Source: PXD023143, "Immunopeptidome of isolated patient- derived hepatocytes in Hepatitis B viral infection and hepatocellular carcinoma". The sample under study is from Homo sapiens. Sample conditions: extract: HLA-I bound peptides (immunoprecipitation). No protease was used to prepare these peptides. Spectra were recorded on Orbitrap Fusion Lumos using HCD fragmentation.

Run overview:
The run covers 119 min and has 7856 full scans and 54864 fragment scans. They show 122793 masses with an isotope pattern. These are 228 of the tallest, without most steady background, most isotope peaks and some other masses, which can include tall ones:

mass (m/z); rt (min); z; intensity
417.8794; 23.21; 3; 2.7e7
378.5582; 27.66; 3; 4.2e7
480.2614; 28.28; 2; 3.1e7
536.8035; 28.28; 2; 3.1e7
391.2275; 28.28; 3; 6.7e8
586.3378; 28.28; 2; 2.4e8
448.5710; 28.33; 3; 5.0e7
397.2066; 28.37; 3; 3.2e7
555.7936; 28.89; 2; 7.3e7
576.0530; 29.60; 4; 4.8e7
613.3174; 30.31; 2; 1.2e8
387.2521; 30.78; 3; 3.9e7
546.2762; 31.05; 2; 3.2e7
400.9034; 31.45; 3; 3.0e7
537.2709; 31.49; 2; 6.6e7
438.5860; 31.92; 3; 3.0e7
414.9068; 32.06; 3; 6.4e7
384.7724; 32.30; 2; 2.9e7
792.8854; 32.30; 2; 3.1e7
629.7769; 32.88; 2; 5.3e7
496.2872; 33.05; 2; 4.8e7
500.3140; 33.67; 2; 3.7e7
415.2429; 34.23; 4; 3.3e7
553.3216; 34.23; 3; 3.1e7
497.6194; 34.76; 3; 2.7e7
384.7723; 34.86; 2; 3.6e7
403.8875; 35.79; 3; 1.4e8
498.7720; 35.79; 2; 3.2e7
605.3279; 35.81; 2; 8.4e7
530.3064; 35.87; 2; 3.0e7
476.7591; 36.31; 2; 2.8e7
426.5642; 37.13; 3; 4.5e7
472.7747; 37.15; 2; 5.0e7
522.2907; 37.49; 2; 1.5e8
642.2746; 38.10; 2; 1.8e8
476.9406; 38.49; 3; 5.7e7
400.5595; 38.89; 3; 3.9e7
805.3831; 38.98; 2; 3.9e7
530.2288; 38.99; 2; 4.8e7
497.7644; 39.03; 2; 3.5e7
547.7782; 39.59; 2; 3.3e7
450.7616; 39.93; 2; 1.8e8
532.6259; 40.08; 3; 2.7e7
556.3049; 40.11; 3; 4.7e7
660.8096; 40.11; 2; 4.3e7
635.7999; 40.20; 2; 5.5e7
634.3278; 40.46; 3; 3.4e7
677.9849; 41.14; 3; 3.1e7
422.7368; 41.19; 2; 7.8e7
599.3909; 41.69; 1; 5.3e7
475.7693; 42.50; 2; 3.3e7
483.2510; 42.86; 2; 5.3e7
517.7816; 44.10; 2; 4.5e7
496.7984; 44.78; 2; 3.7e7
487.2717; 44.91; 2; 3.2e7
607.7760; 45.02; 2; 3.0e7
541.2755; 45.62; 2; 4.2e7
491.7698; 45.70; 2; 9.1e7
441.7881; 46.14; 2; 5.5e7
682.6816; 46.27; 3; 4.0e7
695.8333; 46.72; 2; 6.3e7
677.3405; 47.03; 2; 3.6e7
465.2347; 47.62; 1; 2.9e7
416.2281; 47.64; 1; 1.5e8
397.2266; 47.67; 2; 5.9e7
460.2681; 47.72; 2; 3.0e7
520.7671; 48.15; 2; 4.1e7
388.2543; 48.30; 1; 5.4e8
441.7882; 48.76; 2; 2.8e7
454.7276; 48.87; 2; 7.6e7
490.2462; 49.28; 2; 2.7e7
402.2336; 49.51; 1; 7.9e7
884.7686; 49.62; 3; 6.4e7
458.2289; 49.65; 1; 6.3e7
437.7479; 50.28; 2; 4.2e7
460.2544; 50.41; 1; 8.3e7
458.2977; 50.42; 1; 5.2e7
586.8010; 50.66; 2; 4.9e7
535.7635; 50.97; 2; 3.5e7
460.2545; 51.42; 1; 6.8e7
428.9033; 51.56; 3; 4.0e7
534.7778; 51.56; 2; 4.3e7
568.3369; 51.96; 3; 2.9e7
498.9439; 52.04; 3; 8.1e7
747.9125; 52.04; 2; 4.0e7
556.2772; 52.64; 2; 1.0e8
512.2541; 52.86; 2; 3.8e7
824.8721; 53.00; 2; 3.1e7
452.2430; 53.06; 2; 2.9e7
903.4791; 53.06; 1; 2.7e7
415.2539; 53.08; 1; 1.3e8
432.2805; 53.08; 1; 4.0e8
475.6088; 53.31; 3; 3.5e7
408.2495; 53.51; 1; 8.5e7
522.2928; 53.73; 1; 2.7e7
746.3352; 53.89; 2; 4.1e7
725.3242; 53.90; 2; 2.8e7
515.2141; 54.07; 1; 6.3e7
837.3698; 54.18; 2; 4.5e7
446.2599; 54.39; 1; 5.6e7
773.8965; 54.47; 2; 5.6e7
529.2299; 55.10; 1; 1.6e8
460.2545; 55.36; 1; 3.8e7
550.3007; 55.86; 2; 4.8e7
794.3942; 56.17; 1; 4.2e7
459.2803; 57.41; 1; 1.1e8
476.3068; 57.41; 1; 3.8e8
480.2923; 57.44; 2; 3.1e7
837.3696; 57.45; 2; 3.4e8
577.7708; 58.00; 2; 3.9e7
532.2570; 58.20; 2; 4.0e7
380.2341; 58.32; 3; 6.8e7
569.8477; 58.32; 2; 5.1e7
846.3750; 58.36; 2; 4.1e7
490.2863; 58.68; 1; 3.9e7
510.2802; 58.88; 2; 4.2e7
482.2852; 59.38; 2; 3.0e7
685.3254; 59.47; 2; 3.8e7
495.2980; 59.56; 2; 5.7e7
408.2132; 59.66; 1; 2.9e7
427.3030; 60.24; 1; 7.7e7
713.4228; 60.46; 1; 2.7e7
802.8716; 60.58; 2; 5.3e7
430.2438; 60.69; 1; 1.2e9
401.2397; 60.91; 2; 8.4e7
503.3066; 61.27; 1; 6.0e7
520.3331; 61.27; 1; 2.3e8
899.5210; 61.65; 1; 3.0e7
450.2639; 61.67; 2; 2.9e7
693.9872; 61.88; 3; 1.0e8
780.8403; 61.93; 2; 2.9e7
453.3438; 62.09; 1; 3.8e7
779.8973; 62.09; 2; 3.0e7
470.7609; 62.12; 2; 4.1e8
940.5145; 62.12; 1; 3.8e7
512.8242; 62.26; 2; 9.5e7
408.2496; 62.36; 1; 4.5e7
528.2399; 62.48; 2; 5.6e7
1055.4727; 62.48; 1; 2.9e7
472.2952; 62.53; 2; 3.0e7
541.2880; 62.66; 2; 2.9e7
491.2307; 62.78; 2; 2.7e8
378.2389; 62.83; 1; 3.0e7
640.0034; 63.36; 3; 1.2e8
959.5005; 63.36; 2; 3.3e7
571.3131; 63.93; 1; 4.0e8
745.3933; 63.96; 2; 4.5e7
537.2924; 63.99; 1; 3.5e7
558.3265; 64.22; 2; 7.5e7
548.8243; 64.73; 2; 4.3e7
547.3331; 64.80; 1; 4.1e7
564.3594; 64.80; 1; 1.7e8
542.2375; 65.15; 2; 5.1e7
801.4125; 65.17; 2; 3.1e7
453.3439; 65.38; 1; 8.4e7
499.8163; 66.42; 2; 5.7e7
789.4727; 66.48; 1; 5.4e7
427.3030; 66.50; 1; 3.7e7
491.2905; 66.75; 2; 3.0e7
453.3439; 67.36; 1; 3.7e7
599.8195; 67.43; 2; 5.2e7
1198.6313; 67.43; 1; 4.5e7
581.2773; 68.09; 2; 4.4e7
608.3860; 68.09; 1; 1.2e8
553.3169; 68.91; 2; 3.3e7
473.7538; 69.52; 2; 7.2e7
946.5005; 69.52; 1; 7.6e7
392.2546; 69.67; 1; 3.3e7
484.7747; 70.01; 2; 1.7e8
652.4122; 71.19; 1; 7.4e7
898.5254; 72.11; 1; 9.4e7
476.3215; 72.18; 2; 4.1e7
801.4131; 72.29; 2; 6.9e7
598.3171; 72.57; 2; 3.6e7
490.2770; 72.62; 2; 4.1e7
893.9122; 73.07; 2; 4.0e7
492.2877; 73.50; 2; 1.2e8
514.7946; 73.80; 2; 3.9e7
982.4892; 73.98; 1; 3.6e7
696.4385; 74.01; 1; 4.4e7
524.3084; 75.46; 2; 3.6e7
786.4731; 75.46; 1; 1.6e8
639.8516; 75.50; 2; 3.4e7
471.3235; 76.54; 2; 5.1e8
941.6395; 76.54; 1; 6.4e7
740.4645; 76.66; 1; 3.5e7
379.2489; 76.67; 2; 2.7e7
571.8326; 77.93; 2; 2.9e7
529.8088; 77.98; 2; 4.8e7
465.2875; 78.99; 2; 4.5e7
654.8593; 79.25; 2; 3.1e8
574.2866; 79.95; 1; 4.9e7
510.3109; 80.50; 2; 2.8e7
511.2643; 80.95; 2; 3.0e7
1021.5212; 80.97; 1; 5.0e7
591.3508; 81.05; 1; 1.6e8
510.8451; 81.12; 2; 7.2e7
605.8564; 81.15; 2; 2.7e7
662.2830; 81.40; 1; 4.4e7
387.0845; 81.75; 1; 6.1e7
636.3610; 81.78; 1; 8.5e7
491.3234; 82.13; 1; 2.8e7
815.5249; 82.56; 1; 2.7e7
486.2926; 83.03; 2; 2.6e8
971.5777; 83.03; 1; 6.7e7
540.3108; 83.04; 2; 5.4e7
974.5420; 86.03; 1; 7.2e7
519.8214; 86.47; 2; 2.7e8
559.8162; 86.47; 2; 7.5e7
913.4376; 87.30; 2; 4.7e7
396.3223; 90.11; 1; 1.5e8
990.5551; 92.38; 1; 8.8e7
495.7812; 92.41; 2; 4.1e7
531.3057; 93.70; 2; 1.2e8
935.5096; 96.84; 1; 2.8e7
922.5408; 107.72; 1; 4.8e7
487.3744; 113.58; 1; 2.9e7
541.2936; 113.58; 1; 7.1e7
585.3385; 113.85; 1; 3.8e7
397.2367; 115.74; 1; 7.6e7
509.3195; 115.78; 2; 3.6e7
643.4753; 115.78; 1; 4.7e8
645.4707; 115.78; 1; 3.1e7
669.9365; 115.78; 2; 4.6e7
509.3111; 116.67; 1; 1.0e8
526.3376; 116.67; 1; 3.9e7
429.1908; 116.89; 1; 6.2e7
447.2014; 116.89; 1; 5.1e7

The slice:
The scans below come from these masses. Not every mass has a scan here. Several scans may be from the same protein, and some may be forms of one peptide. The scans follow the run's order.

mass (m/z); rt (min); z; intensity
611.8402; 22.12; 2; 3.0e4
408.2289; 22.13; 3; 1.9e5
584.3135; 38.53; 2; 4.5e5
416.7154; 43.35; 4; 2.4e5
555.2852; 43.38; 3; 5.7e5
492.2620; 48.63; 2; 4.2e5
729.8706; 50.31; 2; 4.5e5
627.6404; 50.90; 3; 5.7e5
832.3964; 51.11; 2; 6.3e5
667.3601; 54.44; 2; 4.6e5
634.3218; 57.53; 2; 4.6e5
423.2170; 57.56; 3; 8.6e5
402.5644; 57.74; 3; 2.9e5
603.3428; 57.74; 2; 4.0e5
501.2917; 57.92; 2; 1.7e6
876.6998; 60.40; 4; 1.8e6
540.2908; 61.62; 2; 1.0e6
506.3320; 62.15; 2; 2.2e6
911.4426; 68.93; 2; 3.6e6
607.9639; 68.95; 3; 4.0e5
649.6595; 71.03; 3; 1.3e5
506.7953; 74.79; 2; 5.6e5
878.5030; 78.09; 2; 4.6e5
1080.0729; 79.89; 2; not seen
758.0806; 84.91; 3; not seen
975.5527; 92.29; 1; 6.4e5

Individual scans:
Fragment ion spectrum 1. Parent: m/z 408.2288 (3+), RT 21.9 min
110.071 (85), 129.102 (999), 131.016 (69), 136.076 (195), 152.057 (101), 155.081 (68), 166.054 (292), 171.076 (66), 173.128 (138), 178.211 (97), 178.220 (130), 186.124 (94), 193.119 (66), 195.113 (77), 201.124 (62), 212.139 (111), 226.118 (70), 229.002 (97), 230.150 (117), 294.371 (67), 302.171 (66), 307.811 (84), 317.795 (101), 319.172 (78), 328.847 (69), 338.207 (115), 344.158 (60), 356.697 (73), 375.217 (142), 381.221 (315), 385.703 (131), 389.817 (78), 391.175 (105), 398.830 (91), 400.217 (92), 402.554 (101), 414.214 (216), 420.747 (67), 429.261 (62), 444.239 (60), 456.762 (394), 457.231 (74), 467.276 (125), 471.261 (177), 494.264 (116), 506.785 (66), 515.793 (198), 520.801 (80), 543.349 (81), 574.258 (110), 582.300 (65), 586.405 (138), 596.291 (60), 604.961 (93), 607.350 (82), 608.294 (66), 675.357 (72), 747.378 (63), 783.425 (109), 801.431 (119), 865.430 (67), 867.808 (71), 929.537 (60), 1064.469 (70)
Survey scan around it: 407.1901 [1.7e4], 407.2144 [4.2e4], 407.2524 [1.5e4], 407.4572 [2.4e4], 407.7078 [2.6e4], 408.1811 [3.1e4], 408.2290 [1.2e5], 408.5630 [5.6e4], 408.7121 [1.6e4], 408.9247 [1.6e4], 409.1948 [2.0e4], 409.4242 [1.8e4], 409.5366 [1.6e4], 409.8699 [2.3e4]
Proposed peptide: KTKEELKTVM[+15.9949] (confidence 99%)
Peak identities: y1 166.054; y2-CH4SO 201.124; b2-H2O 212.139; b2 230.150; y3-CH4SO 302.171; b6-NH3^2 356.697; p-NH3^3 402.554; b7-NH3^2 420.747; b7^2 429.261; y4 494.264; b9-NH3^2 520.801; y5-CH4SO 543.349; y5 607.350; y7-CH4SO 801.431; y7 865.430; y8-CH4SO 929.537

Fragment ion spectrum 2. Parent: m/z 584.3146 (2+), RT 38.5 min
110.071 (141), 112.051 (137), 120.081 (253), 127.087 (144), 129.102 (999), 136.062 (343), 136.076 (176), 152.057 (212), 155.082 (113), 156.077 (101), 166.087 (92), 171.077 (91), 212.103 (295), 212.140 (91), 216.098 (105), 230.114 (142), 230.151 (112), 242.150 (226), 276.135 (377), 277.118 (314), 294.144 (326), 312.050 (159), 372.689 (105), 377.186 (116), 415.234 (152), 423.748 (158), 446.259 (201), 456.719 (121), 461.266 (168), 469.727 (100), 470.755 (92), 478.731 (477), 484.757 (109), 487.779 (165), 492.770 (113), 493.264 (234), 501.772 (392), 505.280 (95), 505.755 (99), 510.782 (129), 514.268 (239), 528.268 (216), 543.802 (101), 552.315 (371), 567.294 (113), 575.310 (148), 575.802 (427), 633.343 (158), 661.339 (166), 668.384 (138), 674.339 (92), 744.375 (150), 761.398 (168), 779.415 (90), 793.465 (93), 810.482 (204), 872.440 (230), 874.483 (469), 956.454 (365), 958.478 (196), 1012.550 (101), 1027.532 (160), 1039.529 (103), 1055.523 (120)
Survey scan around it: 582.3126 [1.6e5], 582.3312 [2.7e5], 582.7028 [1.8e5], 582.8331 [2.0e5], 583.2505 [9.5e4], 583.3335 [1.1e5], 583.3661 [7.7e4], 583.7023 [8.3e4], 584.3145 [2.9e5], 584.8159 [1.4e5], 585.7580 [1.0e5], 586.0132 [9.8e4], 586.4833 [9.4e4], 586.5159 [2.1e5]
Proposed peptide: KTM[+15.9949]KQQLQF (confidence 99%)
Peak identities: imm(F) 120.081; y1 166.087; b2-H2O 212.140; b2 230.151; y2-H2O 276.135; y2-NH3 277.118; y2 294.144; b6-NH3^2 372.689; b3 377.186; b8-H2O^2 492.770; b8-NH3^2 493.264; b8^2 501.772; b4 505.280; p-CH4SO^2 552.315; p-H2O^2 575.310; p-NH3^2 575.802; b5 633.343; b6-NH3 744.375; b6 761.398; b7-CH4SO 810.482; b7 874.483; y8 1039.529

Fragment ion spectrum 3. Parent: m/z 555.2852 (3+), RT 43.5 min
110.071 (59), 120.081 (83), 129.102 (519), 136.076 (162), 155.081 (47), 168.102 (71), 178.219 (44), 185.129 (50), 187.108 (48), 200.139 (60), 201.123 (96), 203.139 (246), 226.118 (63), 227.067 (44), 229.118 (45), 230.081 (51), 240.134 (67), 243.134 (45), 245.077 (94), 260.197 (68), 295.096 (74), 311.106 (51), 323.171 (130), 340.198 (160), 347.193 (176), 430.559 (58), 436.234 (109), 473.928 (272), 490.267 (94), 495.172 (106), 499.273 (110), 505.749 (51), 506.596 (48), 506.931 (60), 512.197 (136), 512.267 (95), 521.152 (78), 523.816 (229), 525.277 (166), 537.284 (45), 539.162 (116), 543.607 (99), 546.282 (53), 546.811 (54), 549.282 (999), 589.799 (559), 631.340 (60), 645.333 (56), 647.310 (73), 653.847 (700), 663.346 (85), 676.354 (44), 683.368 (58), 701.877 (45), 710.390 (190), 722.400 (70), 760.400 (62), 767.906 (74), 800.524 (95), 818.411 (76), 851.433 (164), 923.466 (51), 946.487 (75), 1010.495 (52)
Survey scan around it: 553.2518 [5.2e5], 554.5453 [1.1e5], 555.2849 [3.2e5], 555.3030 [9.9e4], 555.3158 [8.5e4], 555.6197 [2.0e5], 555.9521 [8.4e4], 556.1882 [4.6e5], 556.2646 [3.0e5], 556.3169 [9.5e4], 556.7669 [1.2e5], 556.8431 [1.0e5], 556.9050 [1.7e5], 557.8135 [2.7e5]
Proposed peptide: EDIKENLESRRFQ (confidence 99%)
Peak identities: imm(F) 120.081; b2-H2O 227.067; b2 245.077; y5^2 347.193; y10^3 436.234; y11^3 473.928; y12^3 512.267; y8^2 525.277; p-H2O^3 549.282; y9^2 589.799; y10-NH3^2 645.333; y10^2 653.847; y5-NH3 676.354; y11-NH3^2 701.877; y11^2 710.390; y12^2 767.906

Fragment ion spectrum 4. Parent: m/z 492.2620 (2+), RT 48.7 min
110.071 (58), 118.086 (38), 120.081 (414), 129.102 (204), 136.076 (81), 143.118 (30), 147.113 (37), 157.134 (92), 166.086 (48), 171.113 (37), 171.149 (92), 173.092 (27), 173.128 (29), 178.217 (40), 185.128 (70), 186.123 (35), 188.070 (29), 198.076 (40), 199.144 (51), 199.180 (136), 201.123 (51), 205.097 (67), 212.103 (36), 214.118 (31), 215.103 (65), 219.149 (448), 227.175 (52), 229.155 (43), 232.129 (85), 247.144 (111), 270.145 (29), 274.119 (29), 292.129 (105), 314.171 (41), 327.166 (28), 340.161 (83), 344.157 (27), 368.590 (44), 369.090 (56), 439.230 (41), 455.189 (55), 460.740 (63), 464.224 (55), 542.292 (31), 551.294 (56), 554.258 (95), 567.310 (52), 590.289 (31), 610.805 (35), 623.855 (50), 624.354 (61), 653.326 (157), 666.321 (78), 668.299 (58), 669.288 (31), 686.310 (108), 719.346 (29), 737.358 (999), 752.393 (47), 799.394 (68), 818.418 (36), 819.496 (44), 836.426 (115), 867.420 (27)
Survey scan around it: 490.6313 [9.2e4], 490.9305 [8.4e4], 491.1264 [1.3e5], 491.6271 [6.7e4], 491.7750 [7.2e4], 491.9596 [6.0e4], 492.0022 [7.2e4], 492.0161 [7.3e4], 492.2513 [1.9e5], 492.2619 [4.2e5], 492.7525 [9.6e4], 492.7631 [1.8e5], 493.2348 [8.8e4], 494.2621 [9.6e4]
Proposed peptide: VVDPNQVNV (confidence 90%)
Peak identities: y1 118.086; a2 171.149; b2 199.144; y2-H2O 214.118; y2-NH3 215.103; y2 232.129; b3 314.171; b6 653.326; b7 752.393; y8-NH3 867.420

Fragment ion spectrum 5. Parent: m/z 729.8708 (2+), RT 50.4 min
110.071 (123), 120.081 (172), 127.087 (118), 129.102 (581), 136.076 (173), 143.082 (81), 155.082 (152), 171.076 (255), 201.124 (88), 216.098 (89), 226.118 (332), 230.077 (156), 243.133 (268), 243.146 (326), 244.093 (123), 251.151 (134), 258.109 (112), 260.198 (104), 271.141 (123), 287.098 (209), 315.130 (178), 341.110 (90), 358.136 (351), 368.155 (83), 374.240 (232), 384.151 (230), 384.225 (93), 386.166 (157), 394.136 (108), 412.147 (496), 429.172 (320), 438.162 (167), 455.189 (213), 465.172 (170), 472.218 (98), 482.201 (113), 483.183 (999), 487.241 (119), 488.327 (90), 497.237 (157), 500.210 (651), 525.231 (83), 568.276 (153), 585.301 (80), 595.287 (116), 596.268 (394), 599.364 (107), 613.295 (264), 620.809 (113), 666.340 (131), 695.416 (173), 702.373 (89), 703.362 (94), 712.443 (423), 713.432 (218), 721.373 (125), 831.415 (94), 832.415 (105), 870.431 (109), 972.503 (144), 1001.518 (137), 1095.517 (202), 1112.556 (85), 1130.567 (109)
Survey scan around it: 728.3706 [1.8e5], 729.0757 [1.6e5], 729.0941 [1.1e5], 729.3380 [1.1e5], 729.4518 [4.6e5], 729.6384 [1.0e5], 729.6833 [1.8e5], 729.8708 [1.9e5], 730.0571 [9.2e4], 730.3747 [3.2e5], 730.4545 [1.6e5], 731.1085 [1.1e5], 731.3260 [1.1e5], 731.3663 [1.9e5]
Proposed peptide: LSQEGLEKSPEEI (confidence 90%)
Peak identities: b2 201.124; y2-H2O 243.133; y4 487.241; b5-H2O 497.237; y11-H2O^2 620.809; y6 702.373; y7 831.415; b9 972.503; y9 1001.518; y10-H2O 1112.556; y10 1130.567

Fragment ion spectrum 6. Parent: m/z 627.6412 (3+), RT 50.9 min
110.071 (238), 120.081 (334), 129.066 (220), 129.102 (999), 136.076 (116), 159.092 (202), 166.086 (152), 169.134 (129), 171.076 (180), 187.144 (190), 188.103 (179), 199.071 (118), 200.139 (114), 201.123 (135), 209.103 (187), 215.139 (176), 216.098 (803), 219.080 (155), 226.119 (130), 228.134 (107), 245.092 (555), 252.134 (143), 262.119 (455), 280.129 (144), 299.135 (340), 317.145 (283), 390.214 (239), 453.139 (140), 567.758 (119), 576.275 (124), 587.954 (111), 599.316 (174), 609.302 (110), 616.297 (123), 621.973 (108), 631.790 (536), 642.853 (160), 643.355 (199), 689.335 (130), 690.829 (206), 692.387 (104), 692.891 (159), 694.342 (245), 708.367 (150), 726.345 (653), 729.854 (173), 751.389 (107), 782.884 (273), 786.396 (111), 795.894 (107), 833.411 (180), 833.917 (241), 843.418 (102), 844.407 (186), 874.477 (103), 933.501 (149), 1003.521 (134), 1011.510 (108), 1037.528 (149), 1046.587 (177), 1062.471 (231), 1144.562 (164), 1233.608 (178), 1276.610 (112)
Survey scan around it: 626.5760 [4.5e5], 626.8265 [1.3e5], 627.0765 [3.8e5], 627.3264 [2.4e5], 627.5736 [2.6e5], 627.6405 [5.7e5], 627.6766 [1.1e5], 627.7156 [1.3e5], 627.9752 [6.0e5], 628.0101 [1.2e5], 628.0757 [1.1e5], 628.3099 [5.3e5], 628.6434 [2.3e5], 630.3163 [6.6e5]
Proposed peptide: TNTLAM[+15.9949]TEEEKNIKWG (confidence 99%)
Peak identities: imm(W) 159.092; a2 188.103; b2-NH3 199.071; b2 216.098; y2 262.119; b3-H2O 299.135; b3 317.145; y3 390.214; y11^2 690.829; y12-CH4SO^2 694.342; y12^2 726.345; y13^2 782.884; y14^2 833.411; y14^2 iso1 833.917; y7 874.477; y8 1003.521; y10 1233.608

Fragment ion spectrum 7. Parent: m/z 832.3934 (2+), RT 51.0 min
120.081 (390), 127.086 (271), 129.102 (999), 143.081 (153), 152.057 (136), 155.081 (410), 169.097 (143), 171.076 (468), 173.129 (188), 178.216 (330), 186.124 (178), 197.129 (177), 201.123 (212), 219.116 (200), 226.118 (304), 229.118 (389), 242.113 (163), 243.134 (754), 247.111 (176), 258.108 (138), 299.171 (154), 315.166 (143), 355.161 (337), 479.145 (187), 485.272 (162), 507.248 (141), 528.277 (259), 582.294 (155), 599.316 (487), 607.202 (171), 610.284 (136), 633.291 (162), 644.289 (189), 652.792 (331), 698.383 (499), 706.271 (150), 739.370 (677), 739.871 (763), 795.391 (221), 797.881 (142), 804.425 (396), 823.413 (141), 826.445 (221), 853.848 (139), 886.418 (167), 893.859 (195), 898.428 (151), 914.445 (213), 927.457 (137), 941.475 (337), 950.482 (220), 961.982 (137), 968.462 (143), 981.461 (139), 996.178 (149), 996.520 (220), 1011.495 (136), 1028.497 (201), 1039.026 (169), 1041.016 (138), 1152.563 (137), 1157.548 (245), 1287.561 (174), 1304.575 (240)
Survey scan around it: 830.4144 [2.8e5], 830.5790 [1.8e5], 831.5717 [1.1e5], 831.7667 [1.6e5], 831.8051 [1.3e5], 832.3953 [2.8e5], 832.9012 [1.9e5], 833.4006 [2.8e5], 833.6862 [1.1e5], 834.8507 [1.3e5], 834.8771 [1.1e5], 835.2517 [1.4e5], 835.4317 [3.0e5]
Proposed peptide: VNKADAVQDSEM[+15.9949]VEL (confidence 99%)
Peak identities: a2 186.124; y2-H2O 243.134; ADA internal 258.108; AVQ internal 299.171; KAD internal 315.166; DSEM[+15.9949] internal 479.145; y4 507.248; b5 528.277; b6-NH3 582.294; b6 599.316; b12-NH3^2 644.289; b12^2 652.792; b7 698.383; b8 826.445; b9 941.475; b10 1028.497; b11 1157.548; b12-NH3 1287.561; b12 1304.575

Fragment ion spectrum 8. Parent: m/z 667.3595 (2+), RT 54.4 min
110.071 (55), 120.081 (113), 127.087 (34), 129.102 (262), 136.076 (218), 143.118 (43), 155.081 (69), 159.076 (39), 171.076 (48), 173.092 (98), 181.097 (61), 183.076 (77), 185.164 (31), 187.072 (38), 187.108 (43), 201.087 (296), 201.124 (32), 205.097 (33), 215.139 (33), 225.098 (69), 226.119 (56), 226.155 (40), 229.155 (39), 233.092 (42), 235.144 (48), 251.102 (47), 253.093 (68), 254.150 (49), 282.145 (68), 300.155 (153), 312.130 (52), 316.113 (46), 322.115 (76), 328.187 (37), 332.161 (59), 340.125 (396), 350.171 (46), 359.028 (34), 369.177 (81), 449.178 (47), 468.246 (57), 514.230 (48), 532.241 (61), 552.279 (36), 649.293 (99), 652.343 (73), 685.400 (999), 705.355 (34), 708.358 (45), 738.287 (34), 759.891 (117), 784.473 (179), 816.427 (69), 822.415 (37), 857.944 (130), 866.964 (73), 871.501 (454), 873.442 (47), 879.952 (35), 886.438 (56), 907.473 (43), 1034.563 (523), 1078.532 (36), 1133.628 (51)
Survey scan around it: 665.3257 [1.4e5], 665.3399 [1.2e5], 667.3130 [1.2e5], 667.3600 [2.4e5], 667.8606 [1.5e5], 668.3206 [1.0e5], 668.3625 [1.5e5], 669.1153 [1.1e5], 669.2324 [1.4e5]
Proposed peptide: EAVYSVPGRGTVV (confidence 90%)
Peak identities: PG-CO internal 127.087; imm(Y) 136.076; PG internal 155.081; GT internal 159.076; a2 173.092; b2-H2O 183.076; SV internal 187.108; b2 201.087; TV internal 201.124; YS-H2O internal 233.092; YS internal 251.102; VPG internal 254.150; b3-H2O 282.145; b3 300.155; VYS-H2O internal 332.161; VYS internal 350.171; b5-H2O 532.241; y7 685.400; y8 784.473; y9 871.501; y10 1034.563; y11 1133.628

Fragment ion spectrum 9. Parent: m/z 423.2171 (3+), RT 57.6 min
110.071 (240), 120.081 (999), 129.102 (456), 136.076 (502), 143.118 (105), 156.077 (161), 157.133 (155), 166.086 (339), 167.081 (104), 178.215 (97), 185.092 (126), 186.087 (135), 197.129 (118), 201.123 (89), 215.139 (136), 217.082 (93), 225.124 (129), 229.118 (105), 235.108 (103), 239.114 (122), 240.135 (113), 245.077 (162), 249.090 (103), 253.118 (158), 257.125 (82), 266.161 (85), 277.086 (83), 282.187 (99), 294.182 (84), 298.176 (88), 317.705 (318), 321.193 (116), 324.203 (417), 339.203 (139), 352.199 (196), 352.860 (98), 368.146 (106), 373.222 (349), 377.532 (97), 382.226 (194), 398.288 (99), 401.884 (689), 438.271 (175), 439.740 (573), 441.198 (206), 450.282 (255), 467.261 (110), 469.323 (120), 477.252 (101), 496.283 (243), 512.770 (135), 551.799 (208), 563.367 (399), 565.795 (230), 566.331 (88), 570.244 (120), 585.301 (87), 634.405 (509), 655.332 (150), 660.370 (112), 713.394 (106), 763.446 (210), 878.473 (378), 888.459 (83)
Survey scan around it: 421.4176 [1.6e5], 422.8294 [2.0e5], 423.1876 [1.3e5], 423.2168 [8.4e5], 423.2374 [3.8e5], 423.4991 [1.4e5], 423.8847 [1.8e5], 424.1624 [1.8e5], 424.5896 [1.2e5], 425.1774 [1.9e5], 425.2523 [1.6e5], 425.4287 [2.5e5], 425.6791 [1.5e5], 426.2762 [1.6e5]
Proposed peptide: M[+15.9949]ELDEALRKF (confidence 99%)
Peak identities: imm(F) 120.081; y1 166.086; LD-CO internal 201.123; DE-CO internal 217.082; LD internal 229.118; DE internal 245.077; a2 249.090; b2 277.086; y4^2 282.187; y2 294.182; y5^2 317.705; y6-H2O^2 373.222; y6^2 382.226; LRK internal 398.288; p-CH4SO^3 401.884; y7^2 439.740; b4-CH4SO 441.198; y3 450.282; ALRK internal 469.323; y8^2 496.283; y9-H2O^2 551.799; y4 563.367; b5-CH4SO 570.244; y5 634.405; y6 763.446; y7 878.473

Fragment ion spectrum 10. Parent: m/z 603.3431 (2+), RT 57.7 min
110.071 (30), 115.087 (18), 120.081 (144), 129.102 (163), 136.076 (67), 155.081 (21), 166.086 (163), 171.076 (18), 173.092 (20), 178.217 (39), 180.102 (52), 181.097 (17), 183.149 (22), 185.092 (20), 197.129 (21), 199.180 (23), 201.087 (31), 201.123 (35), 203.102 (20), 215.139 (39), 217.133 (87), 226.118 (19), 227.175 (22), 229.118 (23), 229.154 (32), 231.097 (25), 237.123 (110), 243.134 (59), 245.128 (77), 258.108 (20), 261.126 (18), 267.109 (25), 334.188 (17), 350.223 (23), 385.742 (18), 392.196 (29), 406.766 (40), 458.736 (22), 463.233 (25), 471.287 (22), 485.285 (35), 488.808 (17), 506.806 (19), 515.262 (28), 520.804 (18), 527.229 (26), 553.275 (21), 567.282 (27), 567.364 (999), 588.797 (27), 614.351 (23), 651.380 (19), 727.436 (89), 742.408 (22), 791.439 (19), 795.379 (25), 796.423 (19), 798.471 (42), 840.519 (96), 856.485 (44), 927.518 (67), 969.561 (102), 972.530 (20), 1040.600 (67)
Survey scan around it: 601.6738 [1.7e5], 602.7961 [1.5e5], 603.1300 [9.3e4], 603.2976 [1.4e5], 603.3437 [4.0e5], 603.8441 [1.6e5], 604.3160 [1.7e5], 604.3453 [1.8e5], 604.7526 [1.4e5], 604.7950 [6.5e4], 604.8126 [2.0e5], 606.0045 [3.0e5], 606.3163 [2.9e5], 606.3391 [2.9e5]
Proposed peptide: KVKEEIIEAF (confidence 99%)
Peak identities: imm(F) 120.081; y1 166.086; y2 237.123; b8^2 485.285; b9^2 520.804; b5 614.351; b6 727.436; b7 840.519; b8 969.561; b9 1040.600

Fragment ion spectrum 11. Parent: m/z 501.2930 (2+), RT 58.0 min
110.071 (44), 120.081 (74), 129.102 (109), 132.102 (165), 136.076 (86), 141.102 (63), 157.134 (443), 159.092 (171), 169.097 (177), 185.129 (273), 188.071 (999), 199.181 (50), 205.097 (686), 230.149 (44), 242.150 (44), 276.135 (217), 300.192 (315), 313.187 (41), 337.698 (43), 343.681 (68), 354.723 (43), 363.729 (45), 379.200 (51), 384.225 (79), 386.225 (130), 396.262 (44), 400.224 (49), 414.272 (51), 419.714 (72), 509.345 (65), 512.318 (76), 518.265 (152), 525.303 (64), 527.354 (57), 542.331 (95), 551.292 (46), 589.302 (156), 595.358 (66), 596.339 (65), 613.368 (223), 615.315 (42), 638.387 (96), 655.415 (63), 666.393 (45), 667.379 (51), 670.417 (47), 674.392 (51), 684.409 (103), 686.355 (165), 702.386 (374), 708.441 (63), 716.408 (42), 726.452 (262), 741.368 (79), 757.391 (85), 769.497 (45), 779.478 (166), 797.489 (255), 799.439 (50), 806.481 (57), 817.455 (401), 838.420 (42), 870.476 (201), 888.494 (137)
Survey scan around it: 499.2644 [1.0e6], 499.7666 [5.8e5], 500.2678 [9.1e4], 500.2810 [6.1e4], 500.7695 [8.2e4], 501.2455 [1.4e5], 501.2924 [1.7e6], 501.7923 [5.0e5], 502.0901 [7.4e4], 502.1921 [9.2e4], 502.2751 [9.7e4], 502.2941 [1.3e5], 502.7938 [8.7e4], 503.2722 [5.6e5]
Proposed peptide: LATKIQAAW (confidence 99%)
Peak identities: a2 157.134; imm(W) 159.092; b2 185.129; y1 205.097; TK internal 230.149; IQ internal 242.150; y2 276.135; IQA internal 313.187; b7-H2O^2 354.723; b7^2 363.729; IQAA internal 384.225; b4-H2O 396.262; y7-H2O^2 400.224; b4 414.272; b5-H2O 509.345; b5 527.354; b6-NH3 638.387; b6 655.415; b7-H2O 708.441; y6 716.408; b7 726.452; a8 769.497; b8-H2O 779.478; b8 797.489; y7-H2O 799.439; y7 817.455; y8-H2O 870.476; y8 888.494

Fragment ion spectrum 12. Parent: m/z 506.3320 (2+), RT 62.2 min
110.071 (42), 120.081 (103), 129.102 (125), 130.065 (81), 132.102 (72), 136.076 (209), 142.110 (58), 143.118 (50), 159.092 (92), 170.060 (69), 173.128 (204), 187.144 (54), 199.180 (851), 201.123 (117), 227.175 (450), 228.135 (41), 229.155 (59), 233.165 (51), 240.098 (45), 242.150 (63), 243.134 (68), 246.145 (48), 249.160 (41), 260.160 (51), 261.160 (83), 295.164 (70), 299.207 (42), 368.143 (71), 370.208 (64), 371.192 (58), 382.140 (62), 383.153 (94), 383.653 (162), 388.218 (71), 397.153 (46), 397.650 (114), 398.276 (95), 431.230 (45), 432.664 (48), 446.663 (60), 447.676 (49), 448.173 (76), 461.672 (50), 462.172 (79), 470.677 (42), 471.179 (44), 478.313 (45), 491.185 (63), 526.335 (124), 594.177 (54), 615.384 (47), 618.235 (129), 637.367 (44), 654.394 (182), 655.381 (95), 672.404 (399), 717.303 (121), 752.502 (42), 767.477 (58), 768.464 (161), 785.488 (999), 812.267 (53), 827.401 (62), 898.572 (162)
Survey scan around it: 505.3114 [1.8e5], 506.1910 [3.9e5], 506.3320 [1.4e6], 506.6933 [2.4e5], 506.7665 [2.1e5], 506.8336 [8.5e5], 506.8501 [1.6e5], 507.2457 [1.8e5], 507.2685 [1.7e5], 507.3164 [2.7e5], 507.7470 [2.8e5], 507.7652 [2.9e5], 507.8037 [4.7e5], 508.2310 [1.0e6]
Proposed peptide: ILLGKVQQL (confidence 99%)
Peak identities: y1 132.102; a2 199.180; b2 227.175; VQ internal 228.135; y2-H2O 242.150; y2-NH3 243.134; y2 260.160; LGK internal 299.207; y3-H2O 370.208; y3-NH3 371.192; y3 388.218; LGKV internal 398.276; y5 615.384; y6-NH3 655.381; y6 672.404; b7 752.502; y7-NH3 768.464; y7 785.488; y8 898.572

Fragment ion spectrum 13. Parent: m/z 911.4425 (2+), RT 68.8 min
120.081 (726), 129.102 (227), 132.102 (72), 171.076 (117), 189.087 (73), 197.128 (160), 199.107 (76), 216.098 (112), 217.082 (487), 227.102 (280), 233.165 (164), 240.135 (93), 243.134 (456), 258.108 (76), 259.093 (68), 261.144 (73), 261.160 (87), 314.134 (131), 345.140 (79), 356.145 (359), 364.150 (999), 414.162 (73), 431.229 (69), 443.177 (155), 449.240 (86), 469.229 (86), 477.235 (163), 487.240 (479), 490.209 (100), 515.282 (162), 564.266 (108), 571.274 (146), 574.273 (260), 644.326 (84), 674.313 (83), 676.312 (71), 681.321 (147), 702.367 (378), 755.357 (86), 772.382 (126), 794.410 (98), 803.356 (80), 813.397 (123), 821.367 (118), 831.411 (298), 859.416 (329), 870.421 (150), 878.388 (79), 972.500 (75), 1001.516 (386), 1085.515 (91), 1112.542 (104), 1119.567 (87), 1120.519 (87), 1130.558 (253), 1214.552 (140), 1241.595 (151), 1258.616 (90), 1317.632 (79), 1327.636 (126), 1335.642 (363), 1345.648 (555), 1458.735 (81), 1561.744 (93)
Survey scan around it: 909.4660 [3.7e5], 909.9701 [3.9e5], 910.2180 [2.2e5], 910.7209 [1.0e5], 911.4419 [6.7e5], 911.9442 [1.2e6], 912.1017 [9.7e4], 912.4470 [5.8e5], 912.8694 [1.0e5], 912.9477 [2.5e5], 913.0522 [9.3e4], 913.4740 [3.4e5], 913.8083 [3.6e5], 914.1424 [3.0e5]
Relative to scan 5, this peptide measures about 363.14 Da heavier. Shared peaks include that scan's y4, y6, y7, y9 and y10. Moved by the same mass: scan 5's b2 to 564.266 (b5 here), b9 to 1335.642 (b12 here).
Proposed peptide: TDFLSQEGLEKSPEEI (confidence 99%)
Peak identities: imm(F) 120.081; y1 132.102; a2 189.087; PE-CO internal 199.107; SQ internal 216.098; b2 217.082; PE internal 227.102; FL-CO internal 233.165; y2-H2O 243.134; QE internal 258.108; EE internal 259.093; y2 261.144; FL internal 261.160; SPE internal 314.134; SQE internal 345.140; PEE internal 356.145; b3 364.150; SPEE internal 443.177; a4 449.240; y4-H2O 469.229; b4 477.235; y4 487.240; b5 564.266; y5 574.273; b6-H2O 674.313; y6 702.367; b7-H2O 803.356; y7-H2O 813.397; b7 821.367; y7 831.411; b8 878.388; y9 1001.516; y10-H2O 1112.542; b10 1120.519; y10 1130.558; y11-NH3 1241.595; y11 1258.616; b12-H2O 1317.632; y12-H2O 1327.636; b12 1335.642; y12 1345.648; y13 1458.735; b14 1561.744

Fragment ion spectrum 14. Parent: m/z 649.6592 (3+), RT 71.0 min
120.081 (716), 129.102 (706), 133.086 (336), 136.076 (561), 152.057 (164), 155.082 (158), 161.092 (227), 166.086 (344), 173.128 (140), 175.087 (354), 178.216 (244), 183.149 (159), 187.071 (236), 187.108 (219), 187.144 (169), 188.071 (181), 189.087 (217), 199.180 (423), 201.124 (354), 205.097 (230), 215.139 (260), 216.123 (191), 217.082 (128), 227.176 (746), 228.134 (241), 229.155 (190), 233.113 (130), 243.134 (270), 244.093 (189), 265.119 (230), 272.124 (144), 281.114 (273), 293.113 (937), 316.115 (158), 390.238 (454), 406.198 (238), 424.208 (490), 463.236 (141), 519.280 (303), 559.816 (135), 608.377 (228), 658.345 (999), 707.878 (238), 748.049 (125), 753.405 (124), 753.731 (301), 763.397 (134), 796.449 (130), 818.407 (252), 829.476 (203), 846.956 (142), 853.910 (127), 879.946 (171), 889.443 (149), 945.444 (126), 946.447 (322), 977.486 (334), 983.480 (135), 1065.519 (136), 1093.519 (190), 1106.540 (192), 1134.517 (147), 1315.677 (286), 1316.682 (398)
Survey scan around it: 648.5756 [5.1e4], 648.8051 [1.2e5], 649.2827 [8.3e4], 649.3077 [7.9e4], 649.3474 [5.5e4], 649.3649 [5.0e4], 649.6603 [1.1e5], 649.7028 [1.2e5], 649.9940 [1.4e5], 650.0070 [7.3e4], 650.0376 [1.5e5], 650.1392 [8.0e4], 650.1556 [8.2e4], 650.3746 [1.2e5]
Proposed peptide: TSTDQVPIQHELFERF (confidence 90%)
Peak identities: imm(F) 120.081; a2 161.092; y1 166.086; b2 189.087; b3-H2O 272.124; y10^2 658.345; y11^2 707.878; y12-NH3^2 763.397; y14^2 879.946; y7 977.486; y10 1315.677; y10 iso1 1316.682

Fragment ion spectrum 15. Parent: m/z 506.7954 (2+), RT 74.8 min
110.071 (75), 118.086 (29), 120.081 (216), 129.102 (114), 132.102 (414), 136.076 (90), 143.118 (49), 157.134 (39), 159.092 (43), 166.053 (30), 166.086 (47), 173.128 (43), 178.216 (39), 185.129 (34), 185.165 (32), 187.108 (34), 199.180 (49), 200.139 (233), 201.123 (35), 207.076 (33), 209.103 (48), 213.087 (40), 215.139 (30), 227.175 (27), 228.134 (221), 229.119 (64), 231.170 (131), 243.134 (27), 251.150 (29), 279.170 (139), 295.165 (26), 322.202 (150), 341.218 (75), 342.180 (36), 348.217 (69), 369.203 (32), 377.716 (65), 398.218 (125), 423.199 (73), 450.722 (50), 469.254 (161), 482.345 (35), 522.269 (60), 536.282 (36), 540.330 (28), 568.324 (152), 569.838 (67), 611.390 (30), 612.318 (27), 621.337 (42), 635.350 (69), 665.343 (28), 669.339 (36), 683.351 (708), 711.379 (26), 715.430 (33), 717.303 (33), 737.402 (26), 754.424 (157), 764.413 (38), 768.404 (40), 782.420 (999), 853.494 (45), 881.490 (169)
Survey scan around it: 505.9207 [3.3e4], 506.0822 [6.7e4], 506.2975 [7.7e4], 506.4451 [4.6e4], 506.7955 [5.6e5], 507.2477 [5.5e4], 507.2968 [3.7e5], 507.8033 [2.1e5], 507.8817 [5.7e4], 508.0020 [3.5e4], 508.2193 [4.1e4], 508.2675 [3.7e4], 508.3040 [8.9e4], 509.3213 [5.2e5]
Proposed peptide: FLHAVDVVL (confidence 99%)
Peak identities: imm(H) 110.071; imm(F) 120.081; y1 132.102; HA internal 209.103; y2 231.170; LH internal 251.150; b6^2 342.180; b3 398.218; HAVD internal 423.199; b4 469.254; a5 540.330; b5 568.324; b6-H2O 665.343; b6 683.351; a7 754.424; b7-H2O 764.413; b7 782.420; a8 853.494; b8 881.490

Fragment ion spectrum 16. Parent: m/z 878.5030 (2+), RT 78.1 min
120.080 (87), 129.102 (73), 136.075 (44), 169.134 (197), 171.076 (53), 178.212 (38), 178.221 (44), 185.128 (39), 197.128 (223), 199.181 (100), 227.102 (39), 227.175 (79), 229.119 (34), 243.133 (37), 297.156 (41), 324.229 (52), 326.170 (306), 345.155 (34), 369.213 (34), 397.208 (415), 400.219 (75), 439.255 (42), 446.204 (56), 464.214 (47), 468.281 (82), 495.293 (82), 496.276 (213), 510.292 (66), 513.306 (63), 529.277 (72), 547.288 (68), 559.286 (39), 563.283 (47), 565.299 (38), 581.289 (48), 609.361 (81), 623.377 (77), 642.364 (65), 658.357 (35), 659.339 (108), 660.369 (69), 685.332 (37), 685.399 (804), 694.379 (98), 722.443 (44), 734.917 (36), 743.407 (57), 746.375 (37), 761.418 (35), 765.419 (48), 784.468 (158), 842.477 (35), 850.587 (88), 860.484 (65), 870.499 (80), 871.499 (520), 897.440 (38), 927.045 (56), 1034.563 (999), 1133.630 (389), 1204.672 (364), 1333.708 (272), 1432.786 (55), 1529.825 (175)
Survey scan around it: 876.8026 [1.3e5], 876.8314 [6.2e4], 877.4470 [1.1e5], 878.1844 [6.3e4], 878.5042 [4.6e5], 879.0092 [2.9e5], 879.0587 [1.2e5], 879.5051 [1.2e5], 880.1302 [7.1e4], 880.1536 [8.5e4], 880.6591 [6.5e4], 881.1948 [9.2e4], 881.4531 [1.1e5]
Compared with scan 8, the neutral mass is about 422.29 Da heavier. The peaks in common include scan 8's y7, y8, y9, y10 and y11. Moved by the same mass: that scan's b2 to 623.377 (b6 here), b3 to 722.443 (b7 here).
Proposed peptide: LLPVEAVYSVPGRGTVV (confidence 99%)
Peak identities: imm(Y) 136.075; PV-CO internal 169.134; PV internal 197.128; a2 199.181; b2 227.175; VE internal 229.119; b3 324.229; PVE internal 326.170; PVEA internal 397.208; LPVE internal 439.255; PVEAV internal 496.276; b6 623.377; y13-H2O^2 658.357; PVEAVY internal 659.339; y7 685.399; b7 722.443; b15-H2O^2 761.418; y15^2 765.419; y8 784.468; y9 871.499; y10 1034.563; y11 1133.630; y12 1204.672; y13 1333.708; y14 1432.786; y15 1529.825

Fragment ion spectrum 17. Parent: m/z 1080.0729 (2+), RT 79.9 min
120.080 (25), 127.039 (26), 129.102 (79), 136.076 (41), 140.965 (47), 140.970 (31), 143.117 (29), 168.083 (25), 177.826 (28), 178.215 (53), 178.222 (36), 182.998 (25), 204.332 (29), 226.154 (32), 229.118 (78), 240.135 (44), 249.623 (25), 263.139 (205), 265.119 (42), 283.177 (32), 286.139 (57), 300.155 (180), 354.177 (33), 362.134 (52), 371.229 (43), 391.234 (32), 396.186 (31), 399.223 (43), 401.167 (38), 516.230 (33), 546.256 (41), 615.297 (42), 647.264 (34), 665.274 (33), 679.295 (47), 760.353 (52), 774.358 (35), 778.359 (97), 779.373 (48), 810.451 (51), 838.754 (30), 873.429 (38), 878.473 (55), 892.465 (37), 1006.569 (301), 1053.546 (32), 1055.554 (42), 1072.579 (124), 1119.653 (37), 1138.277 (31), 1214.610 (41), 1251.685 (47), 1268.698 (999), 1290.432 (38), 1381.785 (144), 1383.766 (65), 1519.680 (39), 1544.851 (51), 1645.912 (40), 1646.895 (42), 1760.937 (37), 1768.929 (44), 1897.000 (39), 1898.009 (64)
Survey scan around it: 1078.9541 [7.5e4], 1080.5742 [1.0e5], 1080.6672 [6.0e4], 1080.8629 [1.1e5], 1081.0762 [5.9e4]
Proposed peptide: LDAVDTYIPVPARDLEKPF (confidence 99%)
Peak identities: imm(F) 120.080; imm(Y) 136.076; KP internal 226.154; b2 229.118; y2 263.139; TY internal 265.119; DAV internal 286.139; b3 300.155; a4 371.229; y3 391.234; b4 399.223; DAVD internal 401.167; b6 615.297; b7-H2O 760.353; b7 778.359; b8-H2O 873.429; y9-NH3 1055.554; y9 1072.579; y11-NH3 1251.685; y11 1268.698; y12 1381.785; y13 1544.851; y15 1760.937; b17 1897.000; b17 iso1 1898.009

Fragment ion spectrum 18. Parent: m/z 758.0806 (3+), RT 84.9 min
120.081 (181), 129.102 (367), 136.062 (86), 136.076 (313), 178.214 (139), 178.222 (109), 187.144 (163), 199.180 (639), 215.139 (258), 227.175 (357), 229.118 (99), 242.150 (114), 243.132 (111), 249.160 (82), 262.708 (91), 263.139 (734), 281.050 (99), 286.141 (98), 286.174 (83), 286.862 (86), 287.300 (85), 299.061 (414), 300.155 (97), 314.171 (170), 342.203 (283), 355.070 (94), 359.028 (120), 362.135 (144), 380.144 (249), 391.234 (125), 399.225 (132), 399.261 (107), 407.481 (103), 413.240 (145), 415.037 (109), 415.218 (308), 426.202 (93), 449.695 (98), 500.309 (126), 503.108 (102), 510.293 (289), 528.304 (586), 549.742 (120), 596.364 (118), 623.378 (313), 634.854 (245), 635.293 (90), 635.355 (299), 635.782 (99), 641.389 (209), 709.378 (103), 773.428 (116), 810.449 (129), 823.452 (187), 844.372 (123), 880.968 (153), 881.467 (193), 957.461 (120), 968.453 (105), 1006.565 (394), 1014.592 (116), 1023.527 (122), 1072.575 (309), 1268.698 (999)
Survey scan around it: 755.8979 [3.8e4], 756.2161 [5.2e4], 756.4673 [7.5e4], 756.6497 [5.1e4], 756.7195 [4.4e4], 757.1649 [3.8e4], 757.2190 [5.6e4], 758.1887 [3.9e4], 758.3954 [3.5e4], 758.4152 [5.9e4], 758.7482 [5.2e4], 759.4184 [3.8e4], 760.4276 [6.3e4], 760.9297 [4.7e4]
Against scan 17, this peptide measures about 113.09 Da heavier. Recurring here: scan 17's y2, y3, y9 and y11. Moved by the same mass: scan 17's b2 to 342.203 (b3 here), b3 to 413.240 (b4 here).
Proposed peptide: LLDAVDTYIPVPARDLEKPF (confidence 90%)
Peak identities: imm(F) 120.081; imm(Y) 136.076; a2 199.180; b2 227.175; y2 263.139; DAV internal 286.141; LDA internal 300.155; b3 342.203; DTY-H2O internal 362.135; DTY internal 380.144; y3 391.234; LDAV internal 399.225; b4 413.240; y11^2 634.854; y11^2 iso1 635.355; y14^2 823.452; y15^2 880.968; y15^2 iso1 881.467; y18^2 1023.527; y9 1072.575; y11 1268.698

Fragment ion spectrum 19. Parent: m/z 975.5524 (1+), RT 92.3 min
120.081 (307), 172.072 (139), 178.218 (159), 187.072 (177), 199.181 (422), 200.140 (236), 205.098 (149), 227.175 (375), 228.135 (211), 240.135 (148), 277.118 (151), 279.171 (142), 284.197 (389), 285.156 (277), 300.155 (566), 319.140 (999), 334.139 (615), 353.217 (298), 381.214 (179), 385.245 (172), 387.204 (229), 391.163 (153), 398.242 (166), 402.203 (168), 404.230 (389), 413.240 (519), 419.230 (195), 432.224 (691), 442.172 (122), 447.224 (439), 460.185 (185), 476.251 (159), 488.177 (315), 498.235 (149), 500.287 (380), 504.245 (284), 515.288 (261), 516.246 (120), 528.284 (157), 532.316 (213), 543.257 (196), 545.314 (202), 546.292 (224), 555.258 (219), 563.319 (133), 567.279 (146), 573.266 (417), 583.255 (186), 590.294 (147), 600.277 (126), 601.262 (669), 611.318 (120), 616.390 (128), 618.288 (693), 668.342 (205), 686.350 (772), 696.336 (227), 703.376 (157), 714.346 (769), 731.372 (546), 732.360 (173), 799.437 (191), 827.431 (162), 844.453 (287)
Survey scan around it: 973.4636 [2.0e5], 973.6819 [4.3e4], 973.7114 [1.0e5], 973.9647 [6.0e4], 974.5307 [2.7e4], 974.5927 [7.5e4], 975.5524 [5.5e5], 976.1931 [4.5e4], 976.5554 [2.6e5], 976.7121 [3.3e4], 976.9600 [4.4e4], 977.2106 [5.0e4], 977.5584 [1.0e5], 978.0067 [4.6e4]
Proposed peptide: ILGEFGNLI (confidence 90%) / FEGINGLLL (confidence 5%)
Peak identities (best match): imm(F) 120.081; a2 199.181; b2 227.175; b3 284.197; GNL internal 285.156; LGE internal 300.155; FGN internal 319.140; GEF internal 334.139; a4 385.245; GEFG internal 391.163; y4-H2O 398.242; b4 413.240; FGNL internal 432.224; LGEF internal 447.224; y5-NH3 546.292; y5 563.319; a7 703.376; b7-NH3 714.346; b7 731.372; y7-NH3 732.360; b8-NH3 827.431; b8 844.453

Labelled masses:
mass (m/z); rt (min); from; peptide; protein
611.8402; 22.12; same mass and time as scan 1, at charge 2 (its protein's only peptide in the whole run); KTKEELKTVM[+15.9949]; RDX (rests on one peptide)
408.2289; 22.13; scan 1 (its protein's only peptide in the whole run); KTKEELKTVM[+15.9949]; RDX (rests on one peptide)
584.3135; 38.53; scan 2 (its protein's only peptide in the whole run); KTM[+15.9949]KQQLQF; WDR91 (rests on one peptide)
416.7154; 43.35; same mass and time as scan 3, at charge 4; EDIKENLESRRFQ; MPST
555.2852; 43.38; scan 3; EDIKENLESRRFQ; MPST
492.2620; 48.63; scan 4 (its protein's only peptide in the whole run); VVDPNQVNV; HELZ2 (rests on one peptide)
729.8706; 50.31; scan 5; LSQEGLEKSPEEI; MPST
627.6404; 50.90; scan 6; TNTLAM[+15.9949]TEEEKNIKWG; TUFM
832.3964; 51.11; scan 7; VNKADAVQDSEM[+15.9949]VEL; TUFM
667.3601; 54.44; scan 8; EAVYSVPGRGTVV; TUFM
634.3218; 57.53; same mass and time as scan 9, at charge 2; M[+15.9949]ELDEALRKF; IQSEC1 (or a close relative)
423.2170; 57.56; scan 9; M[+15.9949]ELDEALRKF; IQSEC1 (or a close relative)
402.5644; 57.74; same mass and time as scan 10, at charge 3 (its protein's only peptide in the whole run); KVKEEIIEAF; VASP (rests on one peptide)
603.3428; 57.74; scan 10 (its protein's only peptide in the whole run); KVKEEIIEAF; VASP (rests on one peptide)
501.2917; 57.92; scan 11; LATKIQAAW; MYO1C
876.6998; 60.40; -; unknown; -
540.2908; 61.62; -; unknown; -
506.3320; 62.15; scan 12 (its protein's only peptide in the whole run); ILLGKVQQL; COPS3 (rests on one peptide)
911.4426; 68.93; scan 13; TDFLSQEGLEKSPEEI; MPST
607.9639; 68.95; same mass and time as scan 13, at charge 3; TDFLSQEGLEKSPEEI; MPST
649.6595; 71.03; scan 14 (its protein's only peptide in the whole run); TSTDQVPIQHELFERF; POLDIP2 (rests on one peptide)
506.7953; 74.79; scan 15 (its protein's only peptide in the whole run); FLHAVDVVL; BTN2A1 (rests on one peptide)
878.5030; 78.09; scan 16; LLPVEAVYSVPGRGTVV; TUFM
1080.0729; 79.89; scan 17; LDAVDTYIPVPARDLEKPF; TUFM
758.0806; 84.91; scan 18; LLDAVDTYIPVPARDLEKPF; TUFM
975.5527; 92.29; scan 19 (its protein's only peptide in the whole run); ILGEFGNLI; AP2A1 (or a close relative) (rests on one peptide)

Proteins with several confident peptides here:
- Scans 3, 5 and 13: 3 peptides of 3-mercaptopyruvate sulfurtransferase (MPST, P25325). These scans cover residues 167-179 and 214-229 of its 297 residues.
- Scans 6, 7, 8, 16, 17 and 18: 6 peptides of Elongation factor Tu, mitochondrial (TUFM, P49411). These scans cover residues 183-197, 242-278 and 440-455 of its 455 residues.